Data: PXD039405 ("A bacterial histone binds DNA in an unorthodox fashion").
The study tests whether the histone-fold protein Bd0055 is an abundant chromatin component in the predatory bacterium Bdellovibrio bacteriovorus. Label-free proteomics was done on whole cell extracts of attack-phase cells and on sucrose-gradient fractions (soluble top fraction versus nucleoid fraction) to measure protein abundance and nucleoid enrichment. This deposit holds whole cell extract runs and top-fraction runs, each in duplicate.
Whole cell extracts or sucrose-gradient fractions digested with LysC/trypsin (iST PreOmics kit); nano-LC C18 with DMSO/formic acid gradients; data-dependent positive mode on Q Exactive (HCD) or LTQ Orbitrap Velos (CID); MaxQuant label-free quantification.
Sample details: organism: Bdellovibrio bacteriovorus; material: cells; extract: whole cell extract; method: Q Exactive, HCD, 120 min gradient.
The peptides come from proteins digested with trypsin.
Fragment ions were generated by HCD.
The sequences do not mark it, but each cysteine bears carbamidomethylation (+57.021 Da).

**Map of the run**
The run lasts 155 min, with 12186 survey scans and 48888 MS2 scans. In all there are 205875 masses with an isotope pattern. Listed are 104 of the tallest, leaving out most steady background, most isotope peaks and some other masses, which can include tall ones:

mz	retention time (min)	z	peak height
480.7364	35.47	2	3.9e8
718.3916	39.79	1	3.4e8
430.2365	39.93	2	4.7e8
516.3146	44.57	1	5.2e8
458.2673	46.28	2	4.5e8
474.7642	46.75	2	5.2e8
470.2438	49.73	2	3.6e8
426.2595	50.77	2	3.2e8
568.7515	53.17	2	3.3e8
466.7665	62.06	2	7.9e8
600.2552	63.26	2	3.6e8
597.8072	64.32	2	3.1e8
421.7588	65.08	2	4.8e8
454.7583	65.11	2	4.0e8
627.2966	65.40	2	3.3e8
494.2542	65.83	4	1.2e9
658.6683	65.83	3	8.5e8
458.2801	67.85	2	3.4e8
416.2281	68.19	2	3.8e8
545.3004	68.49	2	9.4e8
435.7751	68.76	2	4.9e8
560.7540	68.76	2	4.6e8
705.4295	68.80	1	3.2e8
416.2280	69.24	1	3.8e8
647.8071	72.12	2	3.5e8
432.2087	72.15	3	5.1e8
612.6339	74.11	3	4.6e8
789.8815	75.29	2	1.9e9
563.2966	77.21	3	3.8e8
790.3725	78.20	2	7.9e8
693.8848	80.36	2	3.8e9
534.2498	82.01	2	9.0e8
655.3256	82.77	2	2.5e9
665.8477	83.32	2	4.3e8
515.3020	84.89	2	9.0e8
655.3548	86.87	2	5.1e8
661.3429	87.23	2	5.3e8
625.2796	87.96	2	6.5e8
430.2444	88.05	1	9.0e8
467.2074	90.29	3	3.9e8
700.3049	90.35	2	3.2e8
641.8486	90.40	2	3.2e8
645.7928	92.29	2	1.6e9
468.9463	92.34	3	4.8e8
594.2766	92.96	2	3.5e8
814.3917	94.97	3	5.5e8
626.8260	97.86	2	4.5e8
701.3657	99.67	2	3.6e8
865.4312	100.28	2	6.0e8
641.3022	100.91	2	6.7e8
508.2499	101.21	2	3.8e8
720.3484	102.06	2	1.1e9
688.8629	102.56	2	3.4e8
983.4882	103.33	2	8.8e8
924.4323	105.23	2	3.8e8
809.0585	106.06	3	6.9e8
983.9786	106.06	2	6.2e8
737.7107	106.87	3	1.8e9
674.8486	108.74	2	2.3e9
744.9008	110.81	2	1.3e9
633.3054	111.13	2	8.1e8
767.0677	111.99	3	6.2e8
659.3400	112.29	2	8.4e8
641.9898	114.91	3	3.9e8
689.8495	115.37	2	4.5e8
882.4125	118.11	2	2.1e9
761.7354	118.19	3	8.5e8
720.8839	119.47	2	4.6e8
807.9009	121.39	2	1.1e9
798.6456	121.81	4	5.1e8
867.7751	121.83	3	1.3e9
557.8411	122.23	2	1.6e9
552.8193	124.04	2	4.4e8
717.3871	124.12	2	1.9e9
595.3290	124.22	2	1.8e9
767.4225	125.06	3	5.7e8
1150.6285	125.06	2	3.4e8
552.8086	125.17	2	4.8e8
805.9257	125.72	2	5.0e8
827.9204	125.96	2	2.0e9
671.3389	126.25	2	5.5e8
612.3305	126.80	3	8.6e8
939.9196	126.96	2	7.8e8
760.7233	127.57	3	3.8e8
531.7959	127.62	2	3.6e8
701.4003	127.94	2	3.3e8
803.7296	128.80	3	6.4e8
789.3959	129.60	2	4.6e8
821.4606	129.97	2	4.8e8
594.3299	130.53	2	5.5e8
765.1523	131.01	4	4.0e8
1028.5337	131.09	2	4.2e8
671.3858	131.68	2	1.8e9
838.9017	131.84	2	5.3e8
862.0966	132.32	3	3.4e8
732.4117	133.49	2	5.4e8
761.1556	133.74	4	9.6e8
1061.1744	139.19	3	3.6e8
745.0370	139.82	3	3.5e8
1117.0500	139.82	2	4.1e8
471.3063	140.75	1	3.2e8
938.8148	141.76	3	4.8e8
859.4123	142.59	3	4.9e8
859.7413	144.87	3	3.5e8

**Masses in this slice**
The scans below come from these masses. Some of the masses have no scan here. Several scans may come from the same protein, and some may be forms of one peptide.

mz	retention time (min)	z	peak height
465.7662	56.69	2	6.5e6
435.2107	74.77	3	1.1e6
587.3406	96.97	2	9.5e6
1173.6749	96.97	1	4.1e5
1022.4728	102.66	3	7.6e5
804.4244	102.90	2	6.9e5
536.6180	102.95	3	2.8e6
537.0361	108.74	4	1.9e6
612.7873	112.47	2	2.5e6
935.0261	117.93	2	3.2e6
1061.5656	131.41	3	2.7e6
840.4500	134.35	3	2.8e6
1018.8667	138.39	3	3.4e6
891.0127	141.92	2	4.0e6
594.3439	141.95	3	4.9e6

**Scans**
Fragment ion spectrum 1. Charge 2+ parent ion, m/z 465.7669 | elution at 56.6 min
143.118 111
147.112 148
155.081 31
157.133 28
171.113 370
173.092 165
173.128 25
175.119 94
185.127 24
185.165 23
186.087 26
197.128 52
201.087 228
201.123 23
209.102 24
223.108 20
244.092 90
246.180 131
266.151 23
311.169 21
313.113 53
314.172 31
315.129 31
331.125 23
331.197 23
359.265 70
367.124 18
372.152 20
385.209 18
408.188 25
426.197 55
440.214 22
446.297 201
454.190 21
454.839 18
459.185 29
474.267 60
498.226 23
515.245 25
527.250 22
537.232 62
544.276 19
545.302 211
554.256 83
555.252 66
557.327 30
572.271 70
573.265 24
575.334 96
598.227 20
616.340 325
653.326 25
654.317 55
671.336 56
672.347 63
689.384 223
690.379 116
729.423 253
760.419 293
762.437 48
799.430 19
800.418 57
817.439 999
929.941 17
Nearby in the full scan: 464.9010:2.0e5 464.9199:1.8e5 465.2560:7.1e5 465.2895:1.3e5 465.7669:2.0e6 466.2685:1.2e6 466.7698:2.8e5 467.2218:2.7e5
Likeliest peptide: LGANESLVK
Assignment confidence: 99%
Source protein: Protein RecA (recA, P62212)
Peak annotations:
mz,ion
143.12,a2
147.11,y1
171.11,b2
173.13,int SL-28
186.09,int AN
201.12,int SL
244.09,int NE
246.18,y2
313.11,int NES-18
315.13,int ANE
331.13,int NES
359.27,y3
372.15,int GANE
446.30,y4
554.26,b6-18
557.33,y5-18
572.27,b6
575.33,y5
689.38,y6
760.42,y7
799.43,y8-18
800.42,y8-17
817.44,y8

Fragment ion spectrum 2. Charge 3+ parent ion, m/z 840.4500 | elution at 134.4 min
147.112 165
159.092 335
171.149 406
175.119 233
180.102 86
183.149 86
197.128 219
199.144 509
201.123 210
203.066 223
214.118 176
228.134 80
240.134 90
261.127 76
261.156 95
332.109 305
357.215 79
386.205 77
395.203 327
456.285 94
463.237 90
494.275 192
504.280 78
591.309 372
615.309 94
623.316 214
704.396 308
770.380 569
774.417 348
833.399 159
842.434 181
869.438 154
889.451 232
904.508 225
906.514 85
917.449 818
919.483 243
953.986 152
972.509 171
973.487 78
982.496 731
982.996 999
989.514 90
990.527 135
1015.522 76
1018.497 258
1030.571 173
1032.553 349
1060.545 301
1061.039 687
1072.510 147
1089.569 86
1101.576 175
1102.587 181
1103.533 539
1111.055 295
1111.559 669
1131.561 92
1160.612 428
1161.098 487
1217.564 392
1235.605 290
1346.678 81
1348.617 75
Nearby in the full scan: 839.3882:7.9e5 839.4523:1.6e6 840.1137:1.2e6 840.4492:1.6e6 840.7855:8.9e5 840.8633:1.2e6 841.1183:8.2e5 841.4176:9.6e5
Likeliest peptide: ATPALM[+15.9949]TEWNLLQQSLLSTQQK with an M+2 precursor
Assignment confidence: 70%
Alternative assignments: ATPALM[+15.9949]TEWN[+0.9840]LLQQSLLSTQQK with an M+1 precursor, probability 5%
Either deamidation, or the instrument picked a heavier isotope.
Source protein: PilT twitching motility protein PilT (pilT, Q6MMW3), if the peptide is right
Peak annotations for the leading candidate:
mz,ion
147.11,y1
159.09,imm. W
386.21,y3-17
504.28,y4
591.31,y5
704.40,y6
904.51,y8
1015.52,y9-17
1032.55,y9
1160.61,y10

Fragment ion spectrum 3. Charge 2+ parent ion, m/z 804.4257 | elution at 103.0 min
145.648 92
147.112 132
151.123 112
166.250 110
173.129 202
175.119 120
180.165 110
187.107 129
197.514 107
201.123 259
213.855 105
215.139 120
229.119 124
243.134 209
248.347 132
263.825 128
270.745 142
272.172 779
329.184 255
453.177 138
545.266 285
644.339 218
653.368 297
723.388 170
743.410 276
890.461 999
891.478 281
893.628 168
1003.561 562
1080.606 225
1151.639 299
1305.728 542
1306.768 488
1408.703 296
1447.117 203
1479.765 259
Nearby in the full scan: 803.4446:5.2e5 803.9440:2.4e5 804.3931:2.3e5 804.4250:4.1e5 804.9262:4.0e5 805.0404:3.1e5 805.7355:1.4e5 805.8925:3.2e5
Likeliest peptide: KAEEFLFVVGSEPR
Assignment confidence: 99%
Source protein: PilT twitching motility protein PilT (pilT, Q6MMW3)
Peak annotations:
mz,ion
175.12,y1
272.17,y2
329.18,b3
545.27,y5
644.34,y6
743.41,y7
890.46,y8
1003.56,y9
1408.70,y12
1479.77,y13

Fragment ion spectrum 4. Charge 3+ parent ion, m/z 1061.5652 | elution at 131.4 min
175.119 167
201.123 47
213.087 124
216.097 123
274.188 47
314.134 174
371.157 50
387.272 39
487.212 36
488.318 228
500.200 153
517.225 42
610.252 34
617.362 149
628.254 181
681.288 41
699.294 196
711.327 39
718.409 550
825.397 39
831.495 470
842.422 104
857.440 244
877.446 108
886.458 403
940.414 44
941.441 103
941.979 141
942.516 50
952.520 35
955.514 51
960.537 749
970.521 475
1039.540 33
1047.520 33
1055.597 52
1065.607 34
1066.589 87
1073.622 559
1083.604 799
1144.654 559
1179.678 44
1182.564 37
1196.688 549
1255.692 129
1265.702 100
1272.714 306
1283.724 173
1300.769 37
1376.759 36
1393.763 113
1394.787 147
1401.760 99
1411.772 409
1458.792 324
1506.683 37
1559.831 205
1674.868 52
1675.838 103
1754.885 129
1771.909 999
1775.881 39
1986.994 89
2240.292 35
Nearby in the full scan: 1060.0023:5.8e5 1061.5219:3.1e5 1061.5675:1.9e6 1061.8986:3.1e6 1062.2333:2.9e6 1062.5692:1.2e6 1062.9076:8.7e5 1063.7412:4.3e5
Likeliest peptide: KLGVNTEDLLISQPDTGEQALEITETLVR
Assignment confidence: 99%
Source protein: Protein RecA (recA, P62212)
Peak annotations:
mz,ion
175.12,y1
201.12,int IS
213.09,int PD
216.10,int NT
274.19,y2
314.13,int PDT
371.16,int PDTG
387.27,y3
488.32,y4
500.20,int PDTGE
617.36,y5
628.25,int PDTGEQ
718.41,y6
831.50,y7
857.44,b8
877.45,y16-18^2
886.46,y16^2
941.98,y17-17^2
952.52,b9-18
960.54,y8
970.52,b9
1066.59,b10-17
1073.62,y9
1083.60,b10
1144.65,y10
1196.69,b11
1255.69,y11-17
1265.70,b12-18
1272.71,y11
1283.72,b12
1393.76,b13-18
1401.76,y12
1411.77,b13
1458.79,y13
1559.83,y14
1674.87,y15
1754.89,y16-17
1771.91,y16
1986.99,y18

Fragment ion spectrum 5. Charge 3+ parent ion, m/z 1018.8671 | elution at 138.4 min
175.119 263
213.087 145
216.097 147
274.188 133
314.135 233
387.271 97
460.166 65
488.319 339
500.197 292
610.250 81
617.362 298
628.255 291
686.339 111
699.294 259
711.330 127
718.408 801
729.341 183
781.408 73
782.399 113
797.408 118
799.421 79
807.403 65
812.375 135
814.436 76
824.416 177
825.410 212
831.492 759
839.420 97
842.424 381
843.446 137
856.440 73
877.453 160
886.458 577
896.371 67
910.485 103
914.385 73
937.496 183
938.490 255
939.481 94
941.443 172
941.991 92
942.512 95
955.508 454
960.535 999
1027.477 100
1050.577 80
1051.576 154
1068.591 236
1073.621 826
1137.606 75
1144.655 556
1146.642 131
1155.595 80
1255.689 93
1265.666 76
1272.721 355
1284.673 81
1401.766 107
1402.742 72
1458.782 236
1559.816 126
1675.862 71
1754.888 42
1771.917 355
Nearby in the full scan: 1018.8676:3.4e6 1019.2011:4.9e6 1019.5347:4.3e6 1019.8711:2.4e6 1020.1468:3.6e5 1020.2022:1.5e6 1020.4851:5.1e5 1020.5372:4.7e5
Against scan 4, the neutral mass is about 128.09 Da lighter. Shared peaks include scan 4's y9, y10, y11, y12, y13, y14, y16 and y16^2. Shifted by that mass: scan 4's b8 to 729.34 (b7 here), b9 to 842.42 (b8 here), b10 to 955.51 (b9 here), b11 to 1068.59 (b10 here).
Likeliest peptide: LGVNTEDLLISQPDTGEQALEITETLVR
Assignment confidence: 99%
Source protein: Protein RecA (recA, P62212)
Peak annotations:
mz,ion
175.12,y1
213.09,int PD
216.10,int NT
274.19,y2
314.14,int PDT
387.27,y3
460.17,int NTED
488.32,y4
500.20,int PDTGE
617.36,y5
628.26,int PDTGEQ
711.33,b7-18
718.41,y6
729.34,b7
814.44,a8
824.42,b8-18
831.49,y7
842.42,b8
877.45,y16-18^2
886.46,y16^2
937.50,b9-18
938.49,b9-17
955.51,b9
960.54,y8
1050.58,b10-18
1051.58,b10-17
1068.59,b10
1073.62,y9
1137.61,b11-18
1144.66,y10
1255.69,y11-17
1265.67,b12-18
1272.72,y11
1401.77,y12
1458.78,y13
1559.82,y14
1754.89,y16-17
1771.92,y16

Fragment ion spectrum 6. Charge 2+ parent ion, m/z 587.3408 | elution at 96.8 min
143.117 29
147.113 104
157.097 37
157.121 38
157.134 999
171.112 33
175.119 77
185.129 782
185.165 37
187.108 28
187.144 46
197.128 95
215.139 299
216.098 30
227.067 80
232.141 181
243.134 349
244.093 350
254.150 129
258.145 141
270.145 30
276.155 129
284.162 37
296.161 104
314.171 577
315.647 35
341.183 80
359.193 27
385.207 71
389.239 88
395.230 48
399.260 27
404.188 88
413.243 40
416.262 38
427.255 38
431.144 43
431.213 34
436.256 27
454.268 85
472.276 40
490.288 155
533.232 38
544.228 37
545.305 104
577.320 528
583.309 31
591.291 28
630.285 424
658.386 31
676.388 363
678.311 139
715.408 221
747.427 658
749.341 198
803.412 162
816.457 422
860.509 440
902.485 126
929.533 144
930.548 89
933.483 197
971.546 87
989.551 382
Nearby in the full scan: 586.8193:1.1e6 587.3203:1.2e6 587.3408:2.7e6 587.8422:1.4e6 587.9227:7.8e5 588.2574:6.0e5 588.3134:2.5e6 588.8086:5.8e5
Likeliest peptide: ALELAVSTIEK
Assignment confidence: 99%
Source protein: Protein RecA (recA, P62212)
Peak annotations:
mz,ion
143.12,int AV-28
147.11,y1
157.13,a2
171.11,int AV
185.13,b2
187.11,int VS
187.14,int TI-28
197.13,int TI-18
215.14,int TI
243.13,int LE
258.15,y2-18
276.16,y2
296.16,b3-18
314.17,b3
359.19,int AVST
389.24,y3
399.26,a4
427.26,b4
431.21,int STIE
472.28,y4-18
490.29,y4
577.32,y5
676.39,y6
747.43,y7
860.51,y8
971.55,y9-18
989.55,y9

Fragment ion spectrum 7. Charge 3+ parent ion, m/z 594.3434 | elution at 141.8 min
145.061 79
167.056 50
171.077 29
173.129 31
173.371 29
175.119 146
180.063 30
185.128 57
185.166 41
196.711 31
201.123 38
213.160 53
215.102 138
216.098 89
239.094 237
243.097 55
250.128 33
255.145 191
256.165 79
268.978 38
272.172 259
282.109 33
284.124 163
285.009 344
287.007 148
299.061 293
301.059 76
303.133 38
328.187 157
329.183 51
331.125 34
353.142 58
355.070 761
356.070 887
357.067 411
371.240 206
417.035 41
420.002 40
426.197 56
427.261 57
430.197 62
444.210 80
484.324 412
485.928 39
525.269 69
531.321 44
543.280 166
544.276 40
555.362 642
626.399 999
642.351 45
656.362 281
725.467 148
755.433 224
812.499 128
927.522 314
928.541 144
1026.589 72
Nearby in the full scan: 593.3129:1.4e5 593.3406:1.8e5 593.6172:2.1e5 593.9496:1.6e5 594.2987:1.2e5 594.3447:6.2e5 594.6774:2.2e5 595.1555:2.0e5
Likeliest peptide: SGAIDVLVVDSVAALVPR
Assignment confidence: 99%
Source protein: Protein RecA (recA, P62212)
Peak annotations:
mz,ion
145.06,b2
175.12,y1
185.13,int AI
185.17,int VL-28
213.16,int VL
215.10,int DV
216.10,b3
255.15,y2-17
256.17,int AAL
272.17,y2
328.19,int IDV
329.18,b4
371.24,y3
426.20,b5-18
444.21,b5
484.32,y4
525.27,b6-18
543.28,b6
555.36,y5
626.40,y6
656.36,b7
725.47,y7
755.43,b8
812.50,y8
927.52,y9
1026.59,y10

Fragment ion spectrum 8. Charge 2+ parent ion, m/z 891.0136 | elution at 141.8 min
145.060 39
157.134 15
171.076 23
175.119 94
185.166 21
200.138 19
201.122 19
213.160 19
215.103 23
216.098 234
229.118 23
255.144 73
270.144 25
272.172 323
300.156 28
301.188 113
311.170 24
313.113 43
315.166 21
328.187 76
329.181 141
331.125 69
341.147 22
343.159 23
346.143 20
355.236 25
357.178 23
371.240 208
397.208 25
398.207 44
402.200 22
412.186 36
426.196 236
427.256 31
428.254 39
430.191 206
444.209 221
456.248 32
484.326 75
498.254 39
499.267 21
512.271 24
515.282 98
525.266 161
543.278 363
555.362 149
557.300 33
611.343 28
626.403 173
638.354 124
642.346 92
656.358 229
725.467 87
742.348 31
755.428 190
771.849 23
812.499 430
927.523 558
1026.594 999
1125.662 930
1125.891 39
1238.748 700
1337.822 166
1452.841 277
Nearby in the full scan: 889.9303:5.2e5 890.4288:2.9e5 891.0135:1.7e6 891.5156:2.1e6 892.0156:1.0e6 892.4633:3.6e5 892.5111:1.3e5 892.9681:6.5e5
Same neutral mass as scan 7, in a different charge state and at about the same time. Shared peaks include scan 7's y3, y4, y5, y6, y7, y8, y9 and y10.
Likeliest peptide: SGAIDVLVVDSVAALVPR
Assignment confidence: 99%
Source protein: Protein RecA (recA, P62212)
Peak annotations:
mz,ion
145.06,b2
175.12,y1
185.17,int VL-28
201.12,int ID-28
213.16,int VL
215.10,int DV
216.10,b3
229.12,int ID
255.14,y2-17
272.17,y2
300.16,int AID
301.19,a4
311.17,b4-18
328.19,int IDV
329.18,b4
355.24,int VAAL
357.18,int GAID
371.24,y3
426.20,b5-18
427.26,int DVLV
444.21,b5
484.33,y4
515.28,a6
525.27,b6-18
543.28,b6
555.36,y5
626.40,y6
638.35,b7-18
656.36,b7
725.47,y7
755.43,b8
812.50,y8
927.52,y9
1026.59,y10
1125.66,y11
1238.75,y12
1337.82,y13
1452.84,y14

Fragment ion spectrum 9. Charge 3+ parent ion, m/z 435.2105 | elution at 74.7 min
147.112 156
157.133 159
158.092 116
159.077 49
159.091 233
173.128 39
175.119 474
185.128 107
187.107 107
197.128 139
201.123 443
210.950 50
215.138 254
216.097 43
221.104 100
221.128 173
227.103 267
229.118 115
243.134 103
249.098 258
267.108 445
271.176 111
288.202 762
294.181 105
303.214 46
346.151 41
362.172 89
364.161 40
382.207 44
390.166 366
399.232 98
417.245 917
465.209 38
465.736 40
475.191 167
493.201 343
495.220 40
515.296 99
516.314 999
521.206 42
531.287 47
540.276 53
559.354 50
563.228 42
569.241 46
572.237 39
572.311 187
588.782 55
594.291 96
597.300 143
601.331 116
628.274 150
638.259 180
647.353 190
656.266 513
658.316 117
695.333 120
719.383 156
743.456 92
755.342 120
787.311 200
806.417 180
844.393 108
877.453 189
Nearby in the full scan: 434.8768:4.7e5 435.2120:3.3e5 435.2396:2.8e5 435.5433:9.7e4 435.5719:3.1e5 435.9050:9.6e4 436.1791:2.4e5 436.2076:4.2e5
Likeliest peptide: EHPEYMVELR with an M+1 precursor
Assignment confidence: 99%
Source protein: Protein RecA (recA, P62212)
Peak annotations:
mz,ion
158.09,y1-17
175.12,y1
201.12,int VE-28
215.14,int EL-28
227.10,int PE
229.12,int VE
243.13,int EL
249.10,b2-18
267.11,b2
271.18,y2-17
288.20,y2
346.15,b3-18
364.16,b3
390.17,int PEY
399.23,y3-18
417.25,y3
465.21,a4
475.19,b4-18
493.20,b4
516.31,y4
521.21,int PEYM
628.27,a5
638.26,b5-18
647.35,y5
656.27,b5
787.31,b6

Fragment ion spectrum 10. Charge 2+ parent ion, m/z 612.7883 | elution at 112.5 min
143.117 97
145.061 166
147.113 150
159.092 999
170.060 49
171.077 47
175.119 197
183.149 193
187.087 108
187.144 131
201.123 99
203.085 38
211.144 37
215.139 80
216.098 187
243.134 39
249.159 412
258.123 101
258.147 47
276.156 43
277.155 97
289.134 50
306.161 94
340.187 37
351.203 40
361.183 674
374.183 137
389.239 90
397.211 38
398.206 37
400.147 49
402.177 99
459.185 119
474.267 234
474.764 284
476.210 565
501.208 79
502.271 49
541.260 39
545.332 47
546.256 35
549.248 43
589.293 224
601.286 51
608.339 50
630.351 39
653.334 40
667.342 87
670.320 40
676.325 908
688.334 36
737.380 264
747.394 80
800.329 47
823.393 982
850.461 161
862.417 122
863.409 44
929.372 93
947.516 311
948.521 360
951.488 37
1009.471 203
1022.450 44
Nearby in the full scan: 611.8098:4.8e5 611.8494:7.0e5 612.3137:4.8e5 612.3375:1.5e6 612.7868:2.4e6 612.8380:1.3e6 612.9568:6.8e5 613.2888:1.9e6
Likeliest peptide: SGAWFSIN[+0.9840]GER
Assignment confidence: 99%
Source protein: Protein RecA (recA, P62212)
Peak annotations:
mz,ion
145.06,b2
159.09,imm. W
175.12,y1
201.12,int SI
216.10,b3
258.12,int AW
361.18,y3
374.18,a4
402.18,b4
459.19,y4-17
476.21,y4
549.25,b5
589.29,y5
676.33,y6
823.39,y7
1009.47,y8

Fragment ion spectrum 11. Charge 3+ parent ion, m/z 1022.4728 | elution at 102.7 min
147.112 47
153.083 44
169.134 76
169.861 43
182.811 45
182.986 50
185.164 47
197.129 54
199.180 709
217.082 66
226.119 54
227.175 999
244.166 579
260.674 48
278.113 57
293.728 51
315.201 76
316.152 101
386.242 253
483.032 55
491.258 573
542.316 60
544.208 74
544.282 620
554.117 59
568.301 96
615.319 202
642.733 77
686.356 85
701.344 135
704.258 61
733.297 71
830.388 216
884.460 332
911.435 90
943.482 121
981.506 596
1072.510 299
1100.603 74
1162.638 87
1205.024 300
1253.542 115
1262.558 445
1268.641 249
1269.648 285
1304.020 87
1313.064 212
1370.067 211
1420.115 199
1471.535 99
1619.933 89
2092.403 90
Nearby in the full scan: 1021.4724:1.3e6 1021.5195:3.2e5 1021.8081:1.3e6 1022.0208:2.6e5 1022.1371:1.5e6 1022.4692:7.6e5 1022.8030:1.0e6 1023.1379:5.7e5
Likeliest peptide: LLVDTNGNNGEDHEGTEPTEIEAEDAAPK
Assignment confidence: 90%
Source protein: a variant or close relative of Protein RecA (recA, P62212)
Peak annotations:
mz,ion
147.11,y1
199.18,a2
217.08,int DT
227.18,b2
244.17,y2
315.20,y3
316.15,int VDT
386.24,y4
542.32,b5
701.34,y7
830.39,y8
943.48,y9
1072.51,y10
1253.54,y24-18^2
1262.56,y24^2
1313.06,y25^2
1420.12,y27^2

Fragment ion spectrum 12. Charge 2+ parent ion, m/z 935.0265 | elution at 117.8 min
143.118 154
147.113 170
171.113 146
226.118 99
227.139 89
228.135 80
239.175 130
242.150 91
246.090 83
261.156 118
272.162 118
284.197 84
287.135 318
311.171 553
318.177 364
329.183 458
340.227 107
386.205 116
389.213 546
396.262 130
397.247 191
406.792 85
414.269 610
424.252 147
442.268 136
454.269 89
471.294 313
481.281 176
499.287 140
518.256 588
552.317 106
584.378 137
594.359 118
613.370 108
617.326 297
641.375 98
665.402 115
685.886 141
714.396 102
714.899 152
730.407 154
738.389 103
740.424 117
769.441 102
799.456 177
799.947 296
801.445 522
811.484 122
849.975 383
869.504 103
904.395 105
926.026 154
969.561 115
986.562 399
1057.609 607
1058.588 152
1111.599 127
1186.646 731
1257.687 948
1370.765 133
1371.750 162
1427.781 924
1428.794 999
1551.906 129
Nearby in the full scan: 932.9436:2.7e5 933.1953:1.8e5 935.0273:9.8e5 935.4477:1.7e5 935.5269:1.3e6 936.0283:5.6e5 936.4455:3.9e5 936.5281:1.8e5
Likeliest peptide: NLTLKASVPSLQVEVDR
Assignment confidence: 60%
Source protein: Translocation and assembly module TamB C-terminal domain-containing protein (AZI86_15155, A0A150WHF1), if the peptide is right
Peak annotations:
mz,ion
228.14,b2
311.17,b3-18
329.18,b3
389.21,y3
397.25,int VPSL
414.27,a4
424.25,b4-18
442.27,b4
454.27,b9-17^2
518.26,y4
617.33,y5
714.40,y13^2
714.90,y13^2 isotope
869.50,y16-17^2
926.03,precursor-18^2
1427.78,y13
1428.79,y13 isotope

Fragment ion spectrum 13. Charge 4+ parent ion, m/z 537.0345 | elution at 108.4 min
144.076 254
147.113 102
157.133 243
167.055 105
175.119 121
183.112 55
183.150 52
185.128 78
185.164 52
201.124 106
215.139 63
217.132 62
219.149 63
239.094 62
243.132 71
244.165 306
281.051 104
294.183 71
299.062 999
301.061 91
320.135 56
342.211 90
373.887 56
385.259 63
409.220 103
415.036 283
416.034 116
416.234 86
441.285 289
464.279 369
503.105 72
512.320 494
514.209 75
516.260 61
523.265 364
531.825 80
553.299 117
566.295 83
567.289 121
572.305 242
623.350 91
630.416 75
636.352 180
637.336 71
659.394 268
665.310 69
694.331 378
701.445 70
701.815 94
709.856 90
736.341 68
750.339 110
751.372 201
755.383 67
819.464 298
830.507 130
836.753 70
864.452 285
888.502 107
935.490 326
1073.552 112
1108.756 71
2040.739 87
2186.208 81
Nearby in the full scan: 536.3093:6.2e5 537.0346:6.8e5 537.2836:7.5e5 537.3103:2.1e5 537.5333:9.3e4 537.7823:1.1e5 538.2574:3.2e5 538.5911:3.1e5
Likeliest peptide: KGGVVAFVDAEHALDINYAR
Assignment confidence: 99%
Source protein: Protein RecA (recA, P62212)
Peak annotations:
mz,ion
175.12,y1
342.21,b4
409.22,y3
441.29,b5
512.32,b6
523.27,y4
636.35,y5
659.39,b7
694.33,y12^2
751.37,y6
755.38,b15^2
864.45,y7
935.49,y8
1073.55,b11

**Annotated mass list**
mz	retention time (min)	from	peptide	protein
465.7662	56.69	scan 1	LGANESLVK	recA
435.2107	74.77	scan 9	EHPEYMVELR with an M+1 precursor	recA
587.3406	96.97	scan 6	ALELAVSTIEK	recA
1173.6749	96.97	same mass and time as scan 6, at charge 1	ALELAVSTIEK	recA
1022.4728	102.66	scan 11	LLVDTNGNNGEDHEGTEPTEIEAEDAAPK	a variant or close relative of recA
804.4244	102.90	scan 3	KAEEFLFVVGSEPR	pilT
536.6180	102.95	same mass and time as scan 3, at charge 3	KAEEFLFVVGSEPR	pilT
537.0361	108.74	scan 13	KGGVVAFVDAEHALDINYAR	recA
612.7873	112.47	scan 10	SGAWFSIN[+0.9840]GER	recA
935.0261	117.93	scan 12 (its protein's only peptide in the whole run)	NLTLKASVPSLQVEVDR (uncertain)	Translocation and assembly module TamB C-terminal domain-containing protein (A0A150WHF1), if the peptide is right (rests on one peptide)
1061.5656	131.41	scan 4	KLGVNTEDLLISQPDTGEQALEITETLVR	recA
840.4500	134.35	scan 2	ATPALM[+15.9949]TEWNLLQQSLLSTQQK with an M+2 precursor (uncertain)	pilT, if the peptide is right
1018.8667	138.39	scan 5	LGVNTEDLLISQPDTGEQALEITETLVR	recA
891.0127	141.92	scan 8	SGAIDVLVVDSVAALVPR	recA
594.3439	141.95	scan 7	SGAIDVLVVDSVAALVPR	recA

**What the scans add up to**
- Scans 1, 4, 5, 6, 7, 8, 9, 10, 11 and 13: 9 peptides of Protein RecA (recA, P62212) or of its close relatives.